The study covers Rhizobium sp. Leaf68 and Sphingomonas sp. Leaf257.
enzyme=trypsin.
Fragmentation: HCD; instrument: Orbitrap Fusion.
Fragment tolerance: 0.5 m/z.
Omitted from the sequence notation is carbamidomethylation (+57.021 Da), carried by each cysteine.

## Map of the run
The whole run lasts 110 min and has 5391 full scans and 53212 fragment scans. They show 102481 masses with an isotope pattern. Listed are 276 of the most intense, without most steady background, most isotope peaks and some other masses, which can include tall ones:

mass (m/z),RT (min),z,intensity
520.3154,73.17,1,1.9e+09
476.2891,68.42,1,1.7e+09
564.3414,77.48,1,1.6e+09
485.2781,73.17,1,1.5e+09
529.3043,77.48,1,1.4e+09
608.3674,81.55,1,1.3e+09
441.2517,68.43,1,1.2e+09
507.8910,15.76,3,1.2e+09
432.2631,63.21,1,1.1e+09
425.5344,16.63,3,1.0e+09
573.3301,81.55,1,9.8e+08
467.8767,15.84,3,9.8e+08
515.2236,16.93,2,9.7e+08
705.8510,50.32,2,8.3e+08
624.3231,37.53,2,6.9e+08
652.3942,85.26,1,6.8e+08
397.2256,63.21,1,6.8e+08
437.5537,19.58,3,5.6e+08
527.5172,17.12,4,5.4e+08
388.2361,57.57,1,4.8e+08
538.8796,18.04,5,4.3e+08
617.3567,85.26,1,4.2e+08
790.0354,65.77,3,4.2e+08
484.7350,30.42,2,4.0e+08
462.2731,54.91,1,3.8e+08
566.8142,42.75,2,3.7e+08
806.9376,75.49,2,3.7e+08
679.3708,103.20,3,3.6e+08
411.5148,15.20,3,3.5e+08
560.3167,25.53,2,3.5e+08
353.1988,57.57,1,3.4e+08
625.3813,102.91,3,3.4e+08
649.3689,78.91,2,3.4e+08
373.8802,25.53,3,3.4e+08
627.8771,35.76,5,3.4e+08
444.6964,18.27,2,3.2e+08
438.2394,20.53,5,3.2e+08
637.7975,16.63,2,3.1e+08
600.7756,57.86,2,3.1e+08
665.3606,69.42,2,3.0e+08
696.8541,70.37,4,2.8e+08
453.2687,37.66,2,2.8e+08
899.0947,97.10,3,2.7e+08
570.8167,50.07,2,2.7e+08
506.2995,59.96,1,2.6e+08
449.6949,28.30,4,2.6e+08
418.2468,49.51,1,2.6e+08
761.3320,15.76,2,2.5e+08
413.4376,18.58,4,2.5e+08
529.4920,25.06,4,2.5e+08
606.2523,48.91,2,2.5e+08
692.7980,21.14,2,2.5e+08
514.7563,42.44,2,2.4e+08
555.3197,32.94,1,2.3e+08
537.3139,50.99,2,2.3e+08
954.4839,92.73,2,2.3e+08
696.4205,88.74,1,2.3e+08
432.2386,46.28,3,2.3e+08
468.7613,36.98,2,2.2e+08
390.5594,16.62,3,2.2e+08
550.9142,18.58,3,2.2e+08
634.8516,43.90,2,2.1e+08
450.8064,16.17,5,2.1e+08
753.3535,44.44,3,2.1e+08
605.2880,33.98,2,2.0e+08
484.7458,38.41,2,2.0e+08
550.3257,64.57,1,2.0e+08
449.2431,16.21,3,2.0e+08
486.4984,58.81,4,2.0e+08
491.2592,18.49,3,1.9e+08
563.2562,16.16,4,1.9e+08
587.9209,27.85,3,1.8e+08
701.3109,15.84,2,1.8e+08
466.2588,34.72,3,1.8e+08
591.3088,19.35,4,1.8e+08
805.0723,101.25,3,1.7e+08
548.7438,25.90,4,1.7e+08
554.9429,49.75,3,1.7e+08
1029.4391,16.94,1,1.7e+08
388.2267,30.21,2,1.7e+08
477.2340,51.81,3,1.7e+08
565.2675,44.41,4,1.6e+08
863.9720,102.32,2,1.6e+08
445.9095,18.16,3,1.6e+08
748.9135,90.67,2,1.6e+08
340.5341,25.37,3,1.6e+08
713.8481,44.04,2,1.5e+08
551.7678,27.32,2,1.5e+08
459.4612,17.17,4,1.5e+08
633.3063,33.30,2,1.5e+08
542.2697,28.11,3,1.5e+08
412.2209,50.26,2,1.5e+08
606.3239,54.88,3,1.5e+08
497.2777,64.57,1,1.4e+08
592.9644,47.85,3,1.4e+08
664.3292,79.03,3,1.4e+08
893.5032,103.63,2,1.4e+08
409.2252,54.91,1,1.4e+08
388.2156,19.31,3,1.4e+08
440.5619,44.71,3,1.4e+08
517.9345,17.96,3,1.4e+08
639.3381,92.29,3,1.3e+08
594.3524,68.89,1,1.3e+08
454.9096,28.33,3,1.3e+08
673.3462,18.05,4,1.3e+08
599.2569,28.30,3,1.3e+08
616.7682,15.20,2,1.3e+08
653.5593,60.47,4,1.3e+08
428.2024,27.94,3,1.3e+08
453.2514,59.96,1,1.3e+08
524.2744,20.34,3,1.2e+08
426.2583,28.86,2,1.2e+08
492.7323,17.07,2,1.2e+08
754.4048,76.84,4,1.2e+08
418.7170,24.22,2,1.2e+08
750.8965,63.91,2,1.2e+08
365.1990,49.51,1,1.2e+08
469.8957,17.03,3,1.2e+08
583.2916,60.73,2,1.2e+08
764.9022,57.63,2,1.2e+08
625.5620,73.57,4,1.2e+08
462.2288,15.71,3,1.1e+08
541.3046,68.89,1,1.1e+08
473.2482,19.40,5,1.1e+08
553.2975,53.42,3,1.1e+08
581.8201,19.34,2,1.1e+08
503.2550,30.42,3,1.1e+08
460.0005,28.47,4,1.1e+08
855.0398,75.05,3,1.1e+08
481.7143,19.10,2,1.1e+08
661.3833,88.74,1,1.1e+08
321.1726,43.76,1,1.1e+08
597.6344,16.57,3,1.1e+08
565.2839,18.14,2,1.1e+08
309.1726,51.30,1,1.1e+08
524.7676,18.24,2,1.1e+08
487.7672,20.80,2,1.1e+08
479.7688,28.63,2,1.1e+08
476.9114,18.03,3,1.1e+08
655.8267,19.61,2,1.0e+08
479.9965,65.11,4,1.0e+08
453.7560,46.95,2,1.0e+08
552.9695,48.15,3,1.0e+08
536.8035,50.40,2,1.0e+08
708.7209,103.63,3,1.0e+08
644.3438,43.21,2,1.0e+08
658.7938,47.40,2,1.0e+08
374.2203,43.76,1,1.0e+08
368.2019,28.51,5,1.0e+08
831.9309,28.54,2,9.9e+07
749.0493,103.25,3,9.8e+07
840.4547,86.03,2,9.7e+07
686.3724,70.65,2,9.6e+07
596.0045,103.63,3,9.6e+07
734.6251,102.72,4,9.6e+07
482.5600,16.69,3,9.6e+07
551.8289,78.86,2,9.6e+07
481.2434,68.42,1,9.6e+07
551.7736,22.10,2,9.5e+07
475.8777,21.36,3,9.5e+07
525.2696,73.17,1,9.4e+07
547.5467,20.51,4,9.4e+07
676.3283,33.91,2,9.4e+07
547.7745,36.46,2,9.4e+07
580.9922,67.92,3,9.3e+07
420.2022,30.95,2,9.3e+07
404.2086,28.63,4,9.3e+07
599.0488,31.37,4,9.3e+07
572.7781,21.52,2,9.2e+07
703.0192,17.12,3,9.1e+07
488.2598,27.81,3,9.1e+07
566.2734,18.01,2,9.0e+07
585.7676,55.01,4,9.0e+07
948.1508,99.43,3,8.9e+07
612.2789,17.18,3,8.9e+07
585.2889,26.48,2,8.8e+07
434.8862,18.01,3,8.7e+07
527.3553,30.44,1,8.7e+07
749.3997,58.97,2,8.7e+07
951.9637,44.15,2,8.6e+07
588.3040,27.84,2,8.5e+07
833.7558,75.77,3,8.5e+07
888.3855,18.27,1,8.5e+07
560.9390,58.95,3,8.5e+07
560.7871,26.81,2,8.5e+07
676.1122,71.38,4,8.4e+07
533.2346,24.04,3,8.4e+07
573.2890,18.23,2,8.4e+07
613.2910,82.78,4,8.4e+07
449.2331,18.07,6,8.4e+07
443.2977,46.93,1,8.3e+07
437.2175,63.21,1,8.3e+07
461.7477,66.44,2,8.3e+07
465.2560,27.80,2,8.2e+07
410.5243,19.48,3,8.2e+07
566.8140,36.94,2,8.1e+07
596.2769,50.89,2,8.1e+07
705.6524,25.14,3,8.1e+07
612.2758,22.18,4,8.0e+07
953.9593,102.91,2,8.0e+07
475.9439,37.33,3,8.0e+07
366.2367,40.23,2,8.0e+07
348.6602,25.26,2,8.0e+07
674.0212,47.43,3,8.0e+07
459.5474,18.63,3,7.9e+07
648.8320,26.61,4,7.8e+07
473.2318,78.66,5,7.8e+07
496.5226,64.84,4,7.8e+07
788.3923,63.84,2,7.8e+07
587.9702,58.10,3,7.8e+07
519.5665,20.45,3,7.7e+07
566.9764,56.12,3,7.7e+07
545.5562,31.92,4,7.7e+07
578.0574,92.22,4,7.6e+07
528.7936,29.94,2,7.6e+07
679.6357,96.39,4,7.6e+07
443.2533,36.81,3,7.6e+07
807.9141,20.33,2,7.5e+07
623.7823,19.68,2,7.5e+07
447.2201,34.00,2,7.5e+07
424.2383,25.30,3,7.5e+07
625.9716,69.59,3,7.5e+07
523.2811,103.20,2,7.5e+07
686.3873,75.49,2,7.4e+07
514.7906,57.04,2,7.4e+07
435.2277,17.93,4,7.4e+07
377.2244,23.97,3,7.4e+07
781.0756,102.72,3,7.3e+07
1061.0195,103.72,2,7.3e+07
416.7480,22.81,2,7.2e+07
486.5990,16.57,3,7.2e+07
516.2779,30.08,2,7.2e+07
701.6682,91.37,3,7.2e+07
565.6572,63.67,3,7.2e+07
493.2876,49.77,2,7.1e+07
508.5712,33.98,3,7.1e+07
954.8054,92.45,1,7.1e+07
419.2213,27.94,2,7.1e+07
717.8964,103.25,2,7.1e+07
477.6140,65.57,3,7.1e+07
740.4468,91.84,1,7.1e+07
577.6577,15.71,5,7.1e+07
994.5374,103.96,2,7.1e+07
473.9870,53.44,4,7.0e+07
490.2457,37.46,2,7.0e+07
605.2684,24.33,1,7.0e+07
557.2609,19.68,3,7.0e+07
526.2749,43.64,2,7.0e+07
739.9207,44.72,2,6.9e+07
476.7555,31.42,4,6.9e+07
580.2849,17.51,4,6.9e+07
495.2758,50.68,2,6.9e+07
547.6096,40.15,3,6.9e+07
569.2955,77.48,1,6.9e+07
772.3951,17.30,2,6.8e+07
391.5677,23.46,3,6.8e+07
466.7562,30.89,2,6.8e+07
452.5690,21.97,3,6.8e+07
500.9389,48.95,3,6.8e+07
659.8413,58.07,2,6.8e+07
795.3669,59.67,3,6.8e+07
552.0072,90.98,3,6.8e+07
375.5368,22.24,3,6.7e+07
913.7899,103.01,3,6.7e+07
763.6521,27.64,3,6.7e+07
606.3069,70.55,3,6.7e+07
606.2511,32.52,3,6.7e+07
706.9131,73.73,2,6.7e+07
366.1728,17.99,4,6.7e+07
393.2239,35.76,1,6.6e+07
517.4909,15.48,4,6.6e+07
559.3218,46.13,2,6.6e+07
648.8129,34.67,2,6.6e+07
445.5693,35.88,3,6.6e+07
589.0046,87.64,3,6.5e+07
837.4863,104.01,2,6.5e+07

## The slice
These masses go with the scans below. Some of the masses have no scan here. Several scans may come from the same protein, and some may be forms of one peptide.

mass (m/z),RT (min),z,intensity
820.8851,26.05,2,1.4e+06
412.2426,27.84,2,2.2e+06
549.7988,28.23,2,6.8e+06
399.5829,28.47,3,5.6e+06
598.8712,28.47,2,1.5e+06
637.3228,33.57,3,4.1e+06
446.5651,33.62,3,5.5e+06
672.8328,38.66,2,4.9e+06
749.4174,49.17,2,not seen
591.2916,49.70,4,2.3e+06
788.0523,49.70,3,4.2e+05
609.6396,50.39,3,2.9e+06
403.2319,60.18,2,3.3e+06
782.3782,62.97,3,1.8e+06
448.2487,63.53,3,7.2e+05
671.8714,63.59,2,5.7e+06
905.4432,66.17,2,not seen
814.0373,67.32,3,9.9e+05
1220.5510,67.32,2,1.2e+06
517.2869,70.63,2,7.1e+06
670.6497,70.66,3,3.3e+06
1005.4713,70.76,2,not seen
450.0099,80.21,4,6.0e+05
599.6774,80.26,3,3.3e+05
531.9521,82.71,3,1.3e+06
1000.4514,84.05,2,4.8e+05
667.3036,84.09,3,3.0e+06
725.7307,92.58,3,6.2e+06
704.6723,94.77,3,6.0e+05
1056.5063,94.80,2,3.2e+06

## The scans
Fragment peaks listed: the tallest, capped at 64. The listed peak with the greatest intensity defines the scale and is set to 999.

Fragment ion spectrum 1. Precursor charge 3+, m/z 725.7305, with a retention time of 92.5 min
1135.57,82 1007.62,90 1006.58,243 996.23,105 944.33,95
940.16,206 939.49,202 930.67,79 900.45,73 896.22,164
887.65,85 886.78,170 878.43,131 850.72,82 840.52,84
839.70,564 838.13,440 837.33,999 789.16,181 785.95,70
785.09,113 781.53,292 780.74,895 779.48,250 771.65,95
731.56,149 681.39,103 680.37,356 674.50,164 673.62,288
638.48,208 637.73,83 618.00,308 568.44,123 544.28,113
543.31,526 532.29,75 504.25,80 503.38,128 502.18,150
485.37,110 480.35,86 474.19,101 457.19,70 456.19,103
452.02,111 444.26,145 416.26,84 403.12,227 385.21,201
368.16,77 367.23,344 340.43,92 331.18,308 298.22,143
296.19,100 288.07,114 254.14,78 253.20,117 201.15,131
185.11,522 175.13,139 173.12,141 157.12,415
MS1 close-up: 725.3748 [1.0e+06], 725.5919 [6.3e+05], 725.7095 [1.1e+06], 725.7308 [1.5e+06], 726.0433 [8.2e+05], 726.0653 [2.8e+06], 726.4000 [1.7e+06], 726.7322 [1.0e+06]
Match: ALLSITDNIVEGAVVHPDGVR - 99%
Ion assignments:
y1	175.13
y3	331.18
y5	543.31
y6	680.37
y7	779.48
y8	878.43
y10	1006.58
y11	1135.57
y11 2+	568.44
y12 2+	618.00
y14 2+	731.56
y15 2+	789.16
y16 2+	839.70
y17 2+	896.22
y18 2+	939.49
y19 2+	996.23
b2	185.11
b3	298.22
b4	385.21
y18-H2O 2+	930.67
b4-H2O	367.23
b5-H2O	480.35
a2 or y1-H2O	157.12
b4-H2O iso1	368.16
y5 iso1	544.28
y6 iso1	681.39
y10 iso1	1007.62

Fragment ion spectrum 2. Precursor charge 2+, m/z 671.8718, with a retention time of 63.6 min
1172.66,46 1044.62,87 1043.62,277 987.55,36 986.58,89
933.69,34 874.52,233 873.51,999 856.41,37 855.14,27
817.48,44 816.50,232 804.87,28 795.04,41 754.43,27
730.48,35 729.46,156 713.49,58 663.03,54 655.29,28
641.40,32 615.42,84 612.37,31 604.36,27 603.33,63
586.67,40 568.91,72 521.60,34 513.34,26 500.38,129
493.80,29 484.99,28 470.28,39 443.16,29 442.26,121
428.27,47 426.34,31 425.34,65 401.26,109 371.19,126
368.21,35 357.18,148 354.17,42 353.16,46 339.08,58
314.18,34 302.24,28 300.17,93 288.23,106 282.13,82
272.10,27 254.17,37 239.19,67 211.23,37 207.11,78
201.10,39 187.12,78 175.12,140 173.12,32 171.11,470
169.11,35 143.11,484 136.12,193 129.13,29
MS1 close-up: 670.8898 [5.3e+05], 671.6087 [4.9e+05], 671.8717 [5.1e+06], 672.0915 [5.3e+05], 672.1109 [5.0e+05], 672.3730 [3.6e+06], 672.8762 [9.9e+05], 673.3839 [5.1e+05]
Match: AVEGLGSNDVLLR - 99%
Ion assignments:
y1	175.12
y2	288.23
y3	401.26
y4	500.38
y5	615.42
y6	729.46
y7	816.50
y8	873.51
y9	986.58
y9 2+	493.80
y10	1043.62
y11	1172.66
b2	171.11
b3	300.17
b4	357.18
b5	470.28
y8-NH3	856.41
b3-H2O	282.13
a2	143.11
a3	272.10
a5	442.26
parent-H2O 2+	663.03
y6 iso1	730.48
y7 iso1	817.48
y8 iso1	874.52
y9 iso1	987.55
y10 iso1	1044.62

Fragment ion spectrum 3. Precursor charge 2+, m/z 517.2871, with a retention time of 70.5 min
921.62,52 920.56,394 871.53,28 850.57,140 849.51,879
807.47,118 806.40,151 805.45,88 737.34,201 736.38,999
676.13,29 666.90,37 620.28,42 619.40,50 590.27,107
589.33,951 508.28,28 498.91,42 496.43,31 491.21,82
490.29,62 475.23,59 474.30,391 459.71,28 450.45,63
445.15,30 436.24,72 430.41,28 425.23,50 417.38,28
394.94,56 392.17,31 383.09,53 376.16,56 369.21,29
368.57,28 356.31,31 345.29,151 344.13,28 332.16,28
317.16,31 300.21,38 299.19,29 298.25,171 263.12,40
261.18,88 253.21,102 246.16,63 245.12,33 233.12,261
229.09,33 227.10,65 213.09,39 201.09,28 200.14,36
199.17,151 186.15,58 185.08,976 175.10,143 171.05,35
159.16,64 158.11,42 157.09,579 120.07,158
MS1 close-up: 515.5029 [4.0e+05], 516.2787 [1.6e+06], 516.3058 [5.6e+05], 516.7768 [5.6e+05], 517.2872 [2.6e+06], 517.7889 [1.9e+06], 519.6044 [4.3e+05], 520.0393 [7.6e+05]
Match: IALFDEVAR - 99%
Ion assignments:
y1	175.10
y2	246.16
y3	345.29
y4	474.30
y5	589.33
y6	736.38
y7	849.51
y7 2+	425.23
y8	920.56
b2	185.08
b3	298.25
a2	157.09
parent-H2O 2+	508.28
imm F	120.07
y4 iso1	475.23
y5 iso1	590.27
y6 iso1	737.34
y7 iso1	850.57
y8 iso1	921.62

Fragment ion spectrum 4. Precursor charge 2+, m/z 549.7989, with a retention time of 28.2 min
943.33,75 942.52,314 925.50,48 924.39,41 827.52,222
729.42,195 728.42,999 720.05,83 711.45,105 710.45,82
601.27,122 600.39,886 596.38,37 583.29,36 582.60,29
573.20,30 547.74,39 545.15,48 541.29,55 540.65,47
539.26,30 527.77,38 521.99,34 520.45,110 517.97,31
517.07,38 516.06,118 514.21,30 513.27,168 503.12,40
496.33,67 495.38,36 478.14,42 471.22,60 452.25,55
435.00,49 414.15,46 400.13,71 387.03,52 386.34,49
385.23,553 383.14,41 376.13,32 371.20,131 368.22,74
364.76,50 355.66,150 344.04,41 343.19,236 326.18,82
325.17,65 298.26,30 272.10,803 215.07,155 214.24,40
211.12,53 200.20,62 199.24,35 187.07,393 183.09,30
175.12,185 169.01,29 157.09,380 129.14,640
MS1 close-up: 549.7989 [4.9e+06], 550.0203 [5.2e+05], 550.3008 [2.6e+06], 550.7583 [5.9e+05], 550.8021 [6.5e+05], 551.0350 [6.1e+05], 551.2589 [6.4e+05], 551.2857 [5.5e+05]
Match: GVDVQSQPIR - 99%
Ion assignments:
y1	175.12
y3	385.23
y4	513.27
y5	600.39
y6	728.42
y6 2+	364.76
y7	827.52
y8	942.52
b2	157.09
b3	272.10
b4	371.20
b9	924.39
y3-NH3	368.22
y4-H2O	495.38
y4-NH3	496.33
y5-NH3	583.29
y6-H2O	710.45
y6-NH3	711.45
y6-H2O 2+	355.66
y8-NH3	925.50
a2	129.14
a4	343.19
a5	471.22
y3 iso1	386.34
y4 iso1	514.21
y5 iso1	601.27
y6 iso1	729.42
y8 iso1	943.33

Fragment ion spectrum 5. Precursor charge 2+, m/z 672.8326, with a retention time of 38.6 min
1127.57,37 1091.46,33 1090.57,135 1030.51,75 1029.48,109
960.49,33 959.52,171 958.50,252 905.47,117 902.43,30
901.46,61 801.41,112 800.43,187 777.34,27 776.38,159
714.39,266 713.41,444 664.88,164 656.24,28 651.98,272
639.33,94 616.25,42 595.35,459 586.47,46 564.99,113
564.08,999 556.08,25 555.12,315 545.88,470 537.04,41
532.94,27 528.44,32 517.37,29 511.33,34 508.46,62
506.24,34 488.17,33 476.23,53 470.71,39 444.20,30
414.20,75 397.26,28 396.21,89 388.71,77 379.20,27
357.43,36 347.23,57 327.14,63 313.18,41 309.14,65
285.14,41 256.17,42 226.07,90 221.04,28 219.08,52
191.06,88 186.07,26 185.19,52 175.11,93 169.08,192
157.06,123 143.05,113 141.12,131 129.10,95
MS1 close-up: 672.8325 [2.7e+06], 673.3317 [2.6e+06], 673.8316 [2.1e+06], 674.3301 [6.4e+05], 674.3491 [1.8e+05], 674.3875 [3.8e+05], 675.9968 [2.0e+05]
Match: SMPAGTSPGAALER - 99%
Ion assignments:
y1	175.11
y4	488.17
y6	616.25
y7	713.41
y8	800.43
y9	901.46
y10	958.50
y11	1029.48
y12 2+	564.08
b2	219.08
b5	444.20
y1-H2O	157.06
a2	191.06
a6	517.37
y7 iso1	714.39
y8 iso1	801.41
y9 iso1	902.43
y10 iso1	959.52
y11 iso1	1030.51

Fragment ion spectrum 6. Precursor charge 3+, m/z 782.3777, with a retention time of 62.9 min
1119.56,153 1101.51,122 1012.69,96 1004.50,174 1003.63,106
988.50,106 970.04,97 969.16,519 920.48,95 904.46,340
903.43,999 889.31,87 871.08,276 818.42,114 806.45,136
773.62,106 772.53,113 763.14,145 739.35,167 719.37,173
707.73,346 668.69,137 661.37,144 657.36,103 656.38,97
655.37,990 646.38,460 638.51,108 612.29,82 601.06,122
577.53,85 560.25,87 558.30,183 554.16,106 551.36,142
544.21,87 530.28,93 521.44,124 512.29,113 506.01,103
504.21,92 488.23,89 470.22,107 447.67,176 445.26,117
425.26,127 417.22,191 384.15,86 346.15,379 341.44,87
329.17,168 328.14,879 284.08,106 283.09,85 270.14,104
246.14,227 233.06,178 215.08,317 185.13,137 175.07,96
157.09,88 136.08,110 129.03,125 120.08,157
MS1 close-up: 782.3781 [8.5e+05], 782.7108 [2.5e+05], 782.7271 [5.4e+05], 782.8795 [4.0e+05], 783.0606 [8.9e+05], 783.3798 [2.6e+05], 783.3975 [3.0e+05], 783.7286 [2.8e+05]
Match: [Gln->pyro-Glu]-QLPSPVTDRDGWAAEGKESYR - 99%
Ion assignments:
y1	175.07
y3	425.26
y4	554.16
y13 2+	763.14
y15 2+	871.08
y16 2+	920.48
y17 2+	969.16
y17 3+	646.38
y18 2+	1012.69
y19 3+	707.73
b12 2+	668.69
b19 2+	1004.50
y1-H2O	157.09
b5-H2O	488.23
y9 2+ or b5	506.01
y6 or b14 2+	739.35
imm Y	136.08

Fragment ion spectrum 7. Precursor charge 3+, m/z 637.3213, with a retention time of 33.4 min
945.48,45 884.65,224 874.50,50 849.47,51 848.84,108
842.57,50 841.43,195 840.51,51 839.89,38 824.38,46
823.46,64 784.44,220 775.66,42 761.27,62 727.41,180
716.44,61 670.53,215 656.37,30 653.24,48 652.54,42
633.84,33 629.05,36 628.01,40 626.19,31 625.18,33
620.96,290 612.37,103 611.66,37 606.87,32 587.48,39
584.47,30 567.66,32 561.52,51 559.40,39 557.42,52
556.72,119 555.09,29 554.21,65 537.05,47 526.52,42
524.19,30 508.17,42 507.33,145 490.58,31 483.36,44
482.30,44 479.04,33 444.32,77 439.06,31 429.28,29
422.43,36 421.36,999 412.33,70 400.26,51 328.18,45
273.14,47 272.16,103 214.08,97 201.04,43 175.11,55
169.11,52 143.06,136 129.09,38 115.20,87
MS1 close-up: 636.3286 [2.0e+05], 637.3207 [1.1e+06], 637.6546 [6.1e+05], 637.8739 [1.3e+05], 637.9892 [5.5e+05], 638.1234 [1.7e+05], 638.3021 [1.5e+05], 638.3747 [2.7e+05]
Match: AAAENNVQVGDPANDRLR - 99%
Ion assignments:
y1	175.11
y3	444.32
y4	559.40
y7	841.43
y7 2+	421.36
y9 2+	507.33
y10 2+	556.72
y11 2+	620.96
y12 2+	670.53
y14 2+	784.44
y15 2+	848.84
y16 2+	884.65
b2	143.06
b3	214.08
y5-NH3	656.37
y7-H2O	823.46
b6-NH3	554.21
b7-NH3	653.24
y13 2+ or y6-NH3	727.41
b6-NH3 iso1	555.09
y7 iso1	842.57

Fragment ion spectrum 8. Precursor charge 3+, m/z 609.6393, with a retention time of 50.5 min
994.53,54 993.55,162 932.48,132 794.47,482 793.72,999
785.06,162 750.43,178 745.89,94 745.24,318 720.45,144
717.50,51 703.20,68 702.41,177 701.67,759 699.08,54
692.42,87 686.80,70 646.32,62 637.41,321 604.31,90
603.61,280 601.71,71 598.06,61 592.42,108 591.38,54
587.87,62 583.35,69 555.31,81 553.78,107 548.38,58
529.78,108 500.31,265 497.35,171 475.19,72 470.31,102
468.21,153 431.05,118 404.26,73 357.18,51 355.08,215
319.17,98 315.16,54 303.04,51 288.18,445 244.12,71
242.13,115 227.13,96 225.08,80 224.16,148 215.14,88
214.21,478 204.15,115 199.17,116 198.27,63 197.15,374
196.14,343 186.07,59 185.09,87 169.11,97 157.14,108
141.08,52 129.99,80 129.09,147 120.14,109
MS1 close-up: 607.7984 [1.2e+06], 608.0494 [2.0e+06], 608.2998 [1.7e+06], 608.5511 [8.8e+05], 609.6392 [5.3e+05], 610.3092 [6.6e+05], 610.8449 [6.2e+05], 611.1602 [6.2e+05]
Match: QLPSPVTDRDGWAAEGK - 99%
Ion assignments:
y2	204.15
y4	404.26
y5	475.19
y13 2+	701.67
y13 3+	468.21
y14 2+	745.24
y15 2+	793.72
b2	242.13
b10 2+	555.31
y1-H2O	129.09
y3-H2O	315.16
y13-H2O 2+	692.42
b2-H2O	224.16
a2	214.21

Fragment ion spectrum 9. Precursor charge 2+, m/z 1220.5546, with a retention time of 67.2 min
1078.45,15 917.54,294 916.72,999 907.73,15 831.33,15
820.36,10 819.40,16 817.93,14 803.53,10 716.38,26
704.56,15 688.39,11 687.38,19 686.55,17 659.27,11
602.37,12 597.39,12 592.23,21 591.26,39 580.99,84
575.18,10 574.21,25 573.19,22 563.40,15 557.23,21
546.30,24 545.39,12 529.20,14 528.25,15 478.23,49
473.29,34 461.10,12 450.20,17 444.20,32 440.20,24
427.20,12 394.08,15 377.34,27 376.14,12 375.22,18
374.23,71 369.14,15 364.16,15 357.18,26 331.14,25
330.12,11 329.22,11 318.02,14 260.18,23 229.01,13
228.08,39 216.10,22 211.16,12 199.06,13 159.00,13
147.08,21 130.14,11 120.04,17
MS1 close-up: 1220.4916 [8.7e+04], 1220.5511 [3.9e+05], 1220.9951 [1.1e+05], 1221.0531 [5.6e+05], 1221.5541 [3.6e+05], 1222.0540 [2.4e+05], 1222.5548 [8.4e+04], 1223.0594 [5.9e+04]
Match: INTDFIDNSAGVDCSDNEVNIK - 99%
Ion assignments:
y1	147.08
y2	260.18
y3	374.23
y4	473.29
y6	716.38
b2	228.08
b4	444.20
b5	591.26
y3-NH3	357.18
y17-H2O 2+	916.72
b5-H2O	573.19
b5-NH3	574.21
y3 iso1	375.22
b5-NH3 iso1	575.18

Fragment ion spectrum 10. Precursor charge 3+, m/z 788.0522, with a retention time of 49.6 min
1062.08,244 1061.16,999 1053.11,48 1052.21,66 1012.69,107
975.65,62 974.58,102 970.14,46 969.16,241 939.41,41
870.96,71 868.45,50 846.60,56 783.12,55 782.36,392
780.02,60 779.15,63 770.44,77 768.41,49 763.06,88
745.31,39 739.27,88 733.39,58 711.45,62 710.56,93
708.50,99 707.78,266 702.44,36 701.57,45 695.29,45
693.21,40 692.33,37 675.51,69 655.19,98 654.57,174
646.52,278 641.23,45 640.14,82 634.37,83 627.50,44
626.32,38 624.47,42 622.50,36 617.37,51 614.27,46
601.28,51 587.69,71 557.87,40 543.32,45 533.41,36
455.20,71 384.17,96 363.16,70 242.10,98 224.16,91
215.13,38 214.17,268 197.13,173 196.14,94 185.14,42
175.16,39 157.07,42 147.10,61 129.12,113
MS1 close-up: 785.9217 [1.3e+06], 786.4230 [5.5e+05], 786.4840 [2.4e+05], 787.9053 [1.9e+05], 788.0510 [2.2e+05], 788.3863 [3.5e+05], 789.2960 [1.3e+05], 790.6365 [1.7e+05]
Relative to scan 6, the neutral mass is about 17.02 Da heavier. The peaks in common include scan 6's y1, y13 2+, y15 2+, y17 2+, y17 3+, y18 2+ and y19 3+.
Match: QLPSPVTDRDGWAAEGKESYR - 99%
Ion assignments:
y1	175.16
y6	739.27
y7	868.45
y8	939.41
y11 2+	627.50
y13 2+	763.06
y15 2+	870.96
y17 2+	969.16
y17 3+	646.52
y18 2+	1012.69
y19 2+	1061.16
y19 3+	707.78
b2	242.10
b6	622.50
y1-H2O	157.07
b2-H2O	224.16
a2	214.17
parent-H2O 3+	782.36

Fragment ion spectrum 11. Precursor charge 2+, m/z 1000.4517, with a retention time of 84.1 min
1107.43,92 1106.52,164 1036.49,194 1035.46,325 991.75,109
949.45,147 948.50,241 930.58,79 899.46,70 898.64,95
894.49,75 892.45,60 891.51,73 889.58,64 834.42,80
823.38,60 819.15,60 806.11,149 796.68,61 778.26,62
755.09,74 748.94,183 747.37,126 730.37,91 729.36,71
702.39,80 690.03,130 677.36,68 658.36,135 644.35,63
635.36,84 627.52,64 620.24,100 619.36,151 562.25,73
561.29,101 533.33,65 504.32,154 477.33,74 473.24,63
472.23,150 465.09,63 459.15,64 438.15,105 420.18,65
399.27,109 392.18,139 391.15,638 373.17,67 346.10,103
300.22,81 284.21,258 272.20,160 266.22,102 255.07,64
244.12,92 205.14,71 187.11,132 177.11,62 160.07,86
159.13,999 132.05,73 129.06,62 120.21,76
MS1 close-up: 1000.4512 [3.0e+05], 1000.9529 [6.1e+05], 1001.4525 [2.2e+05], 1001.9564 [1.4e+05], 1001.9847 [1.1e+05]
Match: GFWLGDAFASGGSQGYDHK - 99%
Ion assignments:
y2	284.21
y3	399.27
y4	562.25
y5	619.36
y7	834.42
y8	891.51
y9	948.50
y10	1035.46
y11	1106.52
y15 2+	748.94
y17 2+	898.64
b2	205.14
b3	391.15
b4	504.32
b5	561.29
b8	894.49
y1-H2O	129.06
y2-H2O	266.22
y9-H2O	930.58
b2-H2O	187.11
b3-H2O	373.17
b6-H2O	658.36
a2	177.11
a5	533.33
y6-NH3 or b7-NH3	730.37
y6 or b7	747.37
parent-H2O 2+	991.75
imm F	120.21
imm W	159.13
b3 iso1	392.18
y9 iso1	949.45
y10 iso1	1036.49
y11 iso1	1107.43

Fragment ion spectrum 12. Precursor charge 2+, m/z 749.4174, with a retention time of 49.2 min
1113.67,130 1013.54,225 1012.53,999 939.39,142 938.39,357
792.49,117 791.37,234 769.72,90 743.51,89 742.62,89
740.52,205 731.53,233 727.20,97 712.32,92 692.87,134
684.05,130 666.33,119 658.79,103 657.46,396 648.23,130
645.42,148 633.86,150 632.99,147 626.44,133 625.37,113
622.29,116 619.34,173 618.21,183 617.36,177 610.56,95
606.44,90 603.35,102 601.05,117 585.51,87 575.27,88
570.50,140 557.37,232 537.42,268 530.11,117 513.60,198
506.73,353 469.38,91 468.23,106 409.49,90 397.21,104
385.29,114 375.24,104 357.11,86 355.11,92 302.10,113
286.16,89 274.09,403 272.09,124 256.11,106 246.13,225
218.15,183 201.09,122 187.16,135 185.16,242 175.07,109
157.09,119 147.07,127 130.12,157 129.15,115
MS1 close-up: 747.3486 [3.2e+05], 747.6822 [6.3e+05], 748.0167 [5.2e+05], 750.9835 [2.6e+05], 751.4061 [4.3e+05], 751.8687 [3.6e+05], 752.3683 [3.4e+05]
Match: LAAETPALLRDEAK - 99%
Ion assignments:
y1	147.07
y2	218.15
y5	618.21
y6	731.53
y9	1012.53
y9 2+	506.73
y10	1113.67
y10 2+	557.37
y12 2+	657.46
y13 2+	692.87
b2	185.16
b3	256.11
b4	385.29
y1-NH3	130.12
y2-NH3	201.09
b5-H2O	468.23
a2	157.09
parent-H2O 2+	740.52
y9 iso1	1013.54

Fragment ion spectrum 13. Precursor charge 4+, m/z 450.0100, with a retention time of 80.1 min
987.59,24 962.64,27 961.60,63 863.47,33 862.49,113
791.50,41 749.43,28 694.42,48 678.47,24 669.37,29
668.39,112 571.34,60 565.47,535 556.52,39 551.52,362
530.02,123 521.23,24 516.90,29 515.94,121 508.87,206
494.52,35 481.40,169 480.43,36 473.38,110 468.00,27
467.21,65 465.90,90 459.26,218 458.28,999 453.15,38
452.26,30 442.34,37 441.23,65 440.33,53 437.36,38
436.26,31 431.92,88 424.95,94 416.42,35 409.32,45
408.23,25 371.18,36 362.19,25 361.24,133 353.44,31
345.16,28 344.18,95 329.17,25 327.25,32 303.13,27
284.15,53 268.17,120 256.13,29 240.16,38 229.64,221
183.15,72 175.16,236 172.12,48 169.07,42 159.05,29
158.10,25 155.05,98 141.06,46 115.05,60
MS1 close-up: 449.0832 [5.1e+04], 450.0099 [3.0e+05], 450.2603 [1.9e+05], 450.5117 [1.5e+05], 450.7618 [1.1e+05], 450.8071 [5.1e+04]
Match: LDSHKIPGLPAPLPWR - 99%
Ion assignments:
y1	175.16
y2	361.24
y3	458.28
y3 2+	229.64
y4	571.34
y5	668.39
b4	453.15
b6	694.42
b7	791.50
b8 2+	424.95
b9	961.60
b9 2+	481.40
b10 2+	530.02
b11 2+	565.47
y1-NH3	158.10
y2-NH3	344.18
y3-NH3	441.23
imm W	159.05
y2 iso1	362.19
y3 iso1	459.26
y5 iso1	669.37
b9 iso1	962.64

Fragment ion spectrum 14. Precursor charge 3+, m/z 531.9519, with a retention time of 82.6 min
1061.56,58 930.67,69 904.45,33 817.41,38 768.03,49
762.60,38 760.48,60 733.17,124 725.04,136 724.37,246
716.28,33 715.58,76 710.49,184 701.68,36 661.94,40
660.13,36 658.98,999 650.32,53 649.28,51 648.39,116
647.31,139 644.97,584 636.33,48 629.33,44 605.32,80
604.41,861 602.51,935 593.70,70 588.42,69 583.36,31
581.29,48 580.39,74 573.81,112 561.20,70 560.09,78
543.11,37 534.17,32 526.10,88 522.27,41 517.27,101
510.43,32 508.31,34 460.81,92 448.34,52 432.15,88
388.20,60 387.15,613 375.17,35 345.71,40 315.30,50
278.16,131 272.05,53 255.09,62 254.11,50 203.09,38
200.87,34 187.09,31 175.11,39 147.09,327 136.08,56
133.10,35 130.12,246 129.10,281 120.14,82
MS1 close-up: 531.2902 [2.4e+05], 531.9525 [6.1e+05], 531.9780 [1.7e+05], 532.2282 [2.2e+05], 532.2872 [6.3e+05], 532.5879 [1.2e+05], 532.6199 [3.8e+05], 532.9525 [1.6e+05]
Match: RDDFRTEILGLMK - 99%
Ion assignments:
y1	147.09
y2	278.16
y4	448.34
y8	904.45
y10 2+	604.41
y11 2+	661.94
b2	272.05
b3	387.15
b4	534.17
b7 2+	460.81
b9 2+	573.81
b10 2+	602.51
b11 2+	658.98
b12 2+	724.37
y12-H2O 2+	710.49
b2-H2O	254.11
b2-NH3	255.09
a1 or y1-H2O	129.10
b8 2+ or b4-NH3	517.27
parent-H2O 3+	526.10
imm F	120.14
b3 iso1	388.20

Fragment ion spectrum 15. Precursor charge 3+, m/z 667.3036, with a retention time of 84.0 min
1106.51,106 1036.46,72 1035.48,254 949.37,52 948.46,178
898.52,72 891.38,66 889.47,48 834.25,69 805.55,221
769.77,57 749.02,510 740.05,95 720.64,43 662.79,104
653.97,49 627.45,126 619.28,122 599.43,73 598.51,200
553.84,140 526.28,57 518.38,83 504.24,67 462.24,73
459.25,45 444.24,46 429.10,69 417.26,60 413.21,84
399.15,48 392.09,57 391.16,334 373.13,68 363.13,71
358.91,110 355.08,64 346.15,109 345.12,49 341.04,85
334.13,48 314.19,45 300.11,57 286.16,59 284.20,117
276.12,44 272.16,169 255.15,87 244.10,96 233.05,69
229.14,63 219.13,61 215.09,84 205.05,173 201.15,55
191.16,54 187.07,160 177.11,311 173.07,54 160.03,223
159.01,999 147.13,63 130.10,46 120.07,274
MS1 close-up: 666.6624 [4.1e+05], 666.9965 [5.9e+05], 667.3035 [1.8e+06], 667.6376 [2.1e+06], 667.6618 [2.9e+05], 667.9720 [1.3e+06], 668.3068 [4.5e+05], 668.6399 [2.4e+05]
Same neutral mass as scan 11, in a different charge state and at about the same time. The peaks in common include that scan's y5, y7, y8, y9, y10, y11, y15 2+ and y17 2+.
Match: GFWLGDAFASGGSQGYDHK - 99%
Ion assignments:
y1	147.13
y2	284.20
y3	399.15
y5	619.28
y7	834.25
y8	891.38
y9	948.46
y10	1035.48
y10 2+	518.38
y10 3+	346.15
y11	1106.51
y11 2+	553.84
y13 2+	662.79
y15 2+	749.02
y16 2+	805.55
y17 2+	898.52
b2	205.05
b3	391.16
b4	504.24
y1-NH3	130.10
y15-H2O 2+	740.05
y17-H2O 2+	889.47
b2-H2O	187.07
b3-H2O	373.13
a2	177.11
a3	363.13
y12 2+ or b13 2+	627.45
imm F	120.07
imm W	159.01
b3 iso1	392.09
y9 iso1	949.37
y10 iso1	1036.46

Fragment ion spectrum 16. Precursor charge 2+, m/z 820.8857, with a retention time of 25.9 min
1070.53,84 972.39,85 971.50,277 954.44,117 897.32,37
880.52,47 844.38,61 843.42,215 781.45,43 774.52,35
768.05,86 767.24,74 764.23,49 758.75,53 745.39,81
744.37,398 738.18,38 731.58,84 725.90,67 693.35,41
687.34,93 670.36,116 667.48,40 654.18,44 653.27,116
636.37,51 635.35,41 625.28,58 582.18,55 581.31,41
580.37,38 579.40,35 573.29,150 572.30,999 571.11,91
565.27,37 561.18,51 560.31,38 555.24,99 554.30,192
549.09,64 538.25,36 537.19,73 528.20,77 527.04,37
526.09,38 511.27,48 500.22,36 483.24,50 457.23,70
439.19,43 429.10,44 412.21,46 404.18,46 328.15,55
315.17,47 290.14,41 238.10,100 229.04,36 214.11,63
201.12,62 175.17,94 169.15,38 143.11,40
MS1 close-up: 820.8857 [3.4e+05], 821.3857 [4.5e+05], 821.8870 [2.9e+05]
Against scan 7, this peptide measures about 269.19 Da lighter. Recurring here: that scan's b2, b3 and y1. Shifted by that mass: scan 7's y4 to 290.14 (y2 here), y7 to 572.30 (y5 here).
Match: AAAENNVQVGDPANDR - 99%
Ion assignments:
y1	175.17
y2	290.14
y3	404.18
y5	572.30
y6	687.34
y7	744.37
y8	843.42
y9	971.50
y10	1070.53
b2	143.11
b3	214.11
b6	571.11
b7	670.36
b10	954.44
b5-H2O	439.19
b7-NH3	653.27
b8-NH3	781.45
b9-NH3	880.52
a4	315.17
y5-H2O or b6-NH3	554.30
y5 iso1	573.29
b7-NH3 iso1	654.18
y7 iso1	745.39
y8 iso1	844.38
y9 iso1	972.39

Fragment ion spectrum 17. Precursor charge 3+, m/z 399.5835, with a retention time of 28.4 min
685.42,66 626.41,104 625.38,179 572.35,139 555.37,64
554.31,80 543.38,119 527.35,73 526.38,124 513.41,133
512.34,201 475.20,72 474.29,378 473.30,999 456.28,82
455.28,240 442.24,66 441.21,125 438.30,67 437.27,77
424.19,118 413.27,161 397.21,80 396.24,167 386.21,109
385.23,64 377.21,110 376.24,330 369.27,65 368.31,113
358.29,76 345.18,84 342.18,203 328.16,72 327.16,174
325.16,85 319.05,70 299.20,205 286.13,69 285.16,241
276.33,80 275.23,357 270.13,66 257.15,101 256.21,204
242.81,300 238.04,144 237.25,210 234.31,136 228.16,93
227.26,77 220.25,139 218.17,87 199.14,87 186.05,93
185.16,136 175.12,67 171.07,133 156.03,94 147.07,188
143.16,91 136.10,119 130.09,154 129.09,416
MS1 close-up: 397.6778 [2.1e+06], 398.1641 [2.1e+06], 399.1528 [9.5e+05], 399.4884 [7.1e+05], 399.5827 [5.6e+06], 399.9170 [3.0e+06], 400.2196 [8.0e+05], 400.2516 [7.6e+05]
Match: VKNAVIVPTGAK - 99%
Ion assignments:
y1	147.07
y2	218.17
y3	275.23
y4	376.24
y5	473.30
y6	572.35
y7	685.42
b2	228.16
b3	342.18
b4	413.27
b5	512.34
b6	625.38
y1-H2O	129.09
y4-H2O	358.29
y5-H2O	455.28
b3-NH3	325.16
b4-NH3	396.24
a4	385.23
y4 iso1	377.21
y5 iso1	474.29

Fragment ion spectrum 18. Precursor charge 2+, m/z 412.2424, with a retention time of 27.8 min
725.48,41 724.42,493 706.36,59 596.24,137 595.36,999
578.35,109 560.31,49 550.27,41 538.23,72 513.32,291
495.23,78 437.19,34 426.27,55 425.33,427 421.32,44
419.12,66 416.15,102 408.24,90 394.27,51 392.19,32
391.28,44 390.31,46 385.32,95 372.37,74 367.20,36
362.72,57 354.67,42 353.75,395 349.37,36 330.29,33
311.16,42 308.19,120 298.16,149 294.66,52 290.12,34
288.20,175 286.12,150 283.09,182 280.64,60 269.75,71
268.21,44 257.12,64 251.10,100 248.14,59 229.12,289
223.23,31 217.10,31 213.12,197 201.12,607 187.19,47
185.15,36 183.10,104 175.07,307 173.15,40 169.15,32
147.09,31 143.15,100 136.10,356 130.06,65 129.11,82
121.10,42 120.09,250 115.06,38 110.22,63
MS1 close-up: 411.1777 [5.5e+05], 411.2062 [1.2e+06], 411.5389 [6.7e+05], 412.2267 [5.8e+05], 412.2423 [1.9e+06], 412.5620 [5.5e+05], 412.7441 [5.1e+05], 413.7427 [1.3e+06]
Match: VEGIHLR - 95%
Ion assignments:
y1	175.07
y2	288.20
y3	425.33
y5	595.36
y5 2+	298.16
y6	724.42
y6 2+	362.72
b2	229.12
b3	286.12
y3-NH3	408.24
y5-NH3	578.35
y6-H2O	706.36
y6-H2O 2+	353.75
b3-H2O	268.21
a2	201.12
imm H	110.22
y3 iso1	426.27
y5 iso1	596.24
y6 iso1	725.48

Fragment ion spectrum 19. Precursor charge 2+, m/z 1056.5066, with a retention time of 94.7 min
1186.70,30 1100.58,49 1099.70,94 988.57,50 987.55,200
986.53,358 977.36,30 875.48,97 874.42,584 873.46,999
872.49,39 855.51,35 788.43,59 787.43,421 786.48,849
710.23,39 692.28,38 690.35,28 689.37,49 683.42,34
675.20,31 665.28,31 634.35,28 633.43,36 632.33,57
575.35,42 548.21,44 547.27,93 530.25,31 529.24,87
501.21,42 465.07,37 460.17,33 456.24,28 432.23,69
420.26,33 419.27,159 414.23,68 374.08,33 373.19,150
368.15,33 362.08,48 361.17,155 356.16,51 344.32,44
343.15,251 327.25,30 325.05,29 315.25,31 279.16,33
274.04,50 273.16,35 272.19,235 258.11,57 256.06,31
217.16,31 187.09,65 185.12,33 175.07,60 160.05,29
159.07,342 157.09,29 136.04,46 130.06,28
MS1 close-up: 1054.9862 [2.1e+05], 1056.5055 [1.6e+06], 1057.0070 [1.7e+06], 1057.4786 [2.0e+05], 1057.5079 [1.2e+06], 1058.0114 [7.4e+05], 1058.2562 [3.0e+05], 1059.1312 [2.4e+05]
Match: SSWADYDTSLISPGGGVFPR - 99%
Ion assignments:
y2	272.19
y3	419.27
y5	575.35
y6	632.33
y7	689.37
y8	786.48
y9	873.46
y10	986.53
y11	1099.70
y12	1186.70
b3	361.17
b4	432.23
b5	547.27
b6	710.23
y4-NH3	501.21
y9-H2O	855.51
b3-H2O	343.15
b4-H2O	414.23
b5-H2O	529.24
b6-H2O	692.28
imm Y	136.04
imm W	159.07
b3 iso1	362.08
y3 iso1	420.26
b5 iso1	548.21
y7 iso1	690.35
y8 iso1	787.43
y9 iso1	874.42
y10 iso1	987.55
y11 iso1	1100.58

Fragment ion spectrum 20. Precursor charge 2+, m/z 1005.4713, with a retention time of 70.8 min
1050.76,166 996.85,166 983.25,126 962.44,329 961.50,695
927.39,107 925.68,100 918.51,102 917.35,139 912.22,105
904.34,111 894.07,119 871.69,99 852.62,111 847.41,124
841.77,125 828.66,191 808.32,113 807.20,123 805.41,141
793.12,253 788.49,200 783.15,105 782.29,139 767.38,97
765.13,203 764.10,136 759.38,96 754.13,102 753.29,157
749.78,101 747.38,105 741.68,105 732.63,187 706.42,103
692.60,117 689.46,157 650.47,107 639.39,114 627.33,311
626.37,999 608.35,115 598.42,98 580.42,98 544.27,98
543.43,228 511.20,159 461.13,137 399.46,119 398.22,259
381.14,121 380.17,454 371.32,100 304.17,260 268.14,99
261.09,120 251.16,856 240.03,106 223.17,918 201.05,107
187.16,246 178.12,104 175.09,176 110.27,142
Match: HIFLDPNPDPATSWDER - 99%
Ion assignments:
y1	175.09
y2	304.17
y8	961.50
b2	251.16
b3	398.22
b4	511.20
b5	626.37
y7-NH3	847.41
b3-H2O	380.17
b5-H2O	608.35
a2	223.17
a5	598.42
b3-H2O iso1	381.14
b5 iso1	627.33
y8 iso1	962.44

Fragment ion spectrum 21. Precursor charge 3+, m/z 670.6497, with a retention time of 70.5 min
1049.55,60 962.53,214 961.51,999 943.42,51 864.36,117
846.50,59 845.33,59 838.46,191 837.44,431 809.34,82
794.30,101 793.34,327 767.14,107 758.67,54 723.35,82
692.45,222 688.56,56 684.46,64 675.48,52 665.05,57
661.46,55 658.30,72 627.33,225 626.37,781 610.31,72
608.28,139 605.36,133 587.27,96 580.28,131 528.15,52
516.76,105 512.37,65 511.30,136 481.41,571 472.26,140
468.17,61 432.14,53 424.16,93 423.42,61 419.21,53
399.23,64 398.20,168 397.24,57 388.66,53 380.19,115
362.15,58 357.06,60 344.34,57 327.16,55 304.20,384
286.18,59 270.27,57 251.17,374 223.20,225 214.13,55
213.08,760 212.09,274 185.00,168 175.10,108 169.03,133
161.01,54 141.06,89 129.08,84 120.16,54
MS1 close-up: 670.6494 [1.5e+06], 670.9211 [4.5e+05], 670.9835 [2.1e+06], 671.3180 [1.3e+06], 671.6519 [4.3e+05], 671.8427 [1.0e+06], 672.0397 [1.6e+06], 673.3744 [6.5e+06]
The same neutral mass as scan 20, in a different charge state and at about the same time. Recurring here: that scan's b2, b3, b4, b5, y1, y2 and y8.
Match: HIFLDPNPDPATSWDER - 99%
Ion assignments:
y1	175.10
y2	304.20
y3	419.21
y4	605.36
y5	692.45
y6	793.34
y6 2+	397.24
y7	864.36
y8	961.51
y8 2+	481.41
b2	251.17
b3	398.20
b4	511.30
b5	626.37
b6	723.35
b7	837.44
b9	1049.55
y2-H2O	286.18
y8-H2O	943.42
y8-H2O 2+	472.26
b3-H2O	380.19
b5-H2O	608.28
a2	223.20
y10 2+ or y4-H2O	587.27
imm F	120.16
b3 iso1	399.23
b5 iso1	627.33
y6 iso1	794.30
b7 iso1	838.46
y8 iso1	962.53

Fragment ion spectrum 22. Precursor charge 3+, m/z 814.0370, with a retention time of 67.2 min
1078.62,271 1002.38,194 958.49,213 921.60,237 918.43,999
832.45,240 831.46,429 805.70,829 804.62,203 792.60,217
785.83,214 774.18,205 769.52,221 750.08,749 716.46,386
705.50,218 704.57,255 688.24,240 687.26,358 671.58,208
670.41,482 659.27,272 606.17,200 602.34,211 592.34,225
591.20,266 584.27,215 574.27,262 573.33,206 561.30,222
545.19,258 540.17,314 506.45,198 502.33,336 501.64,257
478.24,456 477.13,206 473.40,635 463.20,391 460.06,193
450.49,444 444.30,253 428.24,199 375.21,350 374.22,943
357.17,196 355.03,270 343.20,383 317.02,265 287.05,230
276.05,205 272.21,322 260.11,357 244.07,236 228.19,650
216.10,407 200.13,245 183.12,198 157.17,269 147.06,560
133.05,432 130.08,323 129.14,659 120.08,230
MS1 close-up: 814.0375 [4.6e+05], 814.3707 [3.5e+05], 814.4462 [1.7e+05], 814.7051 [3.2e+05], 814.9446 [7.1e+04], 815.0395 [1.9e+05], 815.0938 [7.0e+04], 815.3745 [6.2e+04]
The same neutral mass as scan 9, at another charge and at about the same time. Shared peaks include that scan's b2, b4, b5, y1, y2, y3, y4 and y6.
Match: INTDFIDNSAGVDCSDNEVNIK - 99%
Ion assignments:
y1	147.06
y2	260.11
y3	374.22
y4	473.40
y5	602.34
y6	716.46
y7	831.46
y8	918.43
y9	1078.62
b2	228.19
b4	444.30
b5	591.20
b6	704.57
b15 2+	805.70
y1-H2O	129.14
y3-NH3	357.17
y5-H2O	584.27
b5-H2O	573.33
b5-NH3	574.27
b9-H2O	1002.38
a2	200.13
imm F	120.08
y7 iso1	832.45

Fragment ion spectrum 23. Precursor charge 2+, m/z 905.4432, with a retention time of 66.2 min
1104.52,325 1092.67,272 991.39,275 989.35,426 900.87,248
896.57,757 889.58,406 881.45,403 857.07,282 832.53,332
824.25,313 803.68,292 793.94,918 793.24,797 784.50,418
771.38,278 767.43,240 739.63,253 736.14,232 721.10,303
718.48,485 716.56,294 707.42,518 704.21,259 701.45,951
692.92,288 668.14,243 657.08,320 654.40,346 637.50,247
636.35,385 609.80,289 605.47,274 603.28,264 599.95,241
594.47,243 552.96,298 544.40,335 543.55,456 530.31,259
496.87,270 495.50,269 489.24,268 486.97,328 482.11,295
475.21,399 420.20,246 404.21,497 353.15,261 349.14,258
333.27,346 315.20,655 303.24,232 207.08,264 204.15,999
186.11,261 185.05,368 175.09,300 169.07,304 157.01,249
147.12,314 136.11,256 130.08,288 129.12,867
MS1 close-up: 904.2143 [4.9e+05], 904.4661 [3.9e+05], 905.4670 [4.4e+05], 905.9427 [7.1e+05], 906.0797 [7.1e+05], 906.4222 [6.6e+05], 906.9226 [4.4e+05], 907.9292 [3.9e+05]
Compared with scan 8, the neutral mass is about 17.02 Da lighter. The peaks in common include that scan's y2, y4, y5 and y13 2+.
Match: [Gln->pyro-Glu]-QLPSPVTDRDGWAAEGK - 99%
Ion assignments:
y1	147.12
y2	204.15
y3	333.27
y4	404.21
y5	475.21
y7	718.48
y9	989.35
y9 2+	495.50
y10	1104.52
y10 2+	552.96
y11 2+	603.28
y13 2+	701.45
b6	605.47
b10	1092.67
b16 2+	832.53
y1-H2O	129.12
b2-H2O	207.08
b5-NH3	489.24
parent-H2O 2+	896.57

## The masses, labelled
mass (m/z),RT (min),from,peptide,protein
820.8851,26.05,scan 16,AAAENNVQVGDPANDR,NAD-glutamate dehydrogenase (A0ABU5LNH3)
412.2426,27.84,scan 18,VEGIHLR,NAD-glutamate dehydrogenase (A0ABU5LNH3)
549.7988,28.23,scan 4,GVDVQSQPIR,NAD-glutamate dehydrogenase (A0ABU5LNH3)
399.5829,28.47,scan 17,VKNAVIVPTGAK,NAD-glutamate dehydrogenase (A0ABU5LNH3)
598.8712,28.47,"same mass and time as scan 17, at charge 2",VKNAVIVPTGAK,NAD-glutamate dehydrogenase (A0ABU5LNH3)
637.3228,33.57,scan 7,AAAENNVQVGDPANDRLR,NAD-glutamate dehydrogenase (A0ABU5LNH3)
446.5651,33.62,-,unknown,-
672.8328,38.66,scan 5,SMPAGTSPGAALER,NAD-glutamate dehydrogenase (A0ABU5LNH3)
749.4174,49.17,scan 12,LAAETPALLRDEAK,NAD-glutamate dehydrogenase (A0ABU5LNH3)
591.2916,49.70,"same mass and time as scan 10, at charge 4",QLPSPVTDRDGWAAEGKESYR,NAD-glutamate dehydrogenase (A0ABU5LNH3)
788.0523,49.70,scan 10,QLPSPVTDRDGWAAEGKESYR,NAD-glutamate dehydrogenase (A0ABU5LNH3)
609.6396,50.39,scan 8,QLPSPVTDRDGWAAEGK,NAD-glutamate dehydrogenase (A0ABU5LNH3)
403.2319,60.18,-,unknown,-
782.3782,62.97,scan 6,[Gln->pyro-Glu]-QLPSPVTDRDGWAAEGKESYR,NAD-glutamate dehydrogenase (A0ABU5LNH3)
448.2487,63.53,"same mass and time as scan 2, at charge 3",AVEGLGSNDVLLR,NAD-glutamate dehydrogenase (A0ABU5LNH3)
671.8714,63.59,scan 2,AVEGLGSNDVLLR,NAD-glutamate dehydrogenase (A0ABU5LNH3)
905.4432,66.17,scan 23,[Gln->pyro-Glu]-QLPSPVTDRDGWAAEGK,NAD-glutamate dehydrogenase (A0ABU5LNH3)
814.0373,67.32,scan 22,INTDFIDNSAGVDCSDNEVNIK,NAD-glutamate dehydrogenase (A0ABU5LNH3)
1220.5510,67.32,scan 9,INTDFIDNSAGVDCSDNEVNIK,NAD-glutamate dehydrogenase (A0ABU5LNH3)
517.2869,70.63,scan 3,IALFDEVAR,NAD-glutamate dehydrogenase (A0ABU5LNH3)
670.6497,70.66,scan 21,HIFLDPNPDPATSWDER,NAD-glutamate dehydrogenase (A0ABU5LNH3)
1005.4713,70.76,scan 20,HIFLDPNPDPATSWDER,NAD-glutamate dehydrogenase (A0ABU5LNH3)
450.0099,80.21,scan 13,LDSHKIPGLPAPLPWR,NAD-glutamate dehydrogenase (A0ABU5LNH3)
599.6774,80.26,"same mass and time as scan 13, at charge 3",LDSHKIPGLPAPLPWR,NAD-glutamate dehydrogenase (A0ABU5LNH3)
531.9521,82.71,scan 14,RDDFRTEILGLMK,NAD-glutamate dehydrogenase (A0ABU5LNH3)
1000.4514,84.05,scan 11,GFWLGDAFASGGSQGYDHK,NAD-glutamate dehydrogenase (A0ABU5LNH3)
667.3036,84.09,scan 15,GFWLGDAFASGGSQGYDHK,NAD-glutamate dehydrogenase (A0ABU5LNH3)
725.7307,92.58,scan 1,ALLSITDNIVEGAVVHPDGVR,NAD-glutamate dehydrogenase (A0ABU5LNH3)
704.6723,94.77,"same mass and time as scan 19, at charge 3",SSWADYDTSLISPGGGVFPR,NAD-glutamate dehydrogenase (A0ABU5LNH3)
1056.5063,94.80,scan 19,SSWADYDTSLISPGGGVFPR,NAD-glutamate dehydrogenase (A0ABU5LNH3)

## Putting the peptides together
- Scans 1, 2, 3, 4, 5, 6, 7, 8, 9, 10, 11, 12, 13, 14, 15, 16, 17, 18, 19, 20, 21, 22 and 23: 18 peptides of NAD-glutamate dehydrogenase (N4G62_04410, A0ABU5LNH3, Sphingomonas sanguinis). These scans cover residues 702-717, 726-732, 747-759, 763-774, 781-801, 806-826, 858-876, 897-906, 938-954, 963-982, 1032-1049, 1083-1104, 1177-1189, 1320-1328, 1340-1353 and 1361-1374 of its 1529 residues.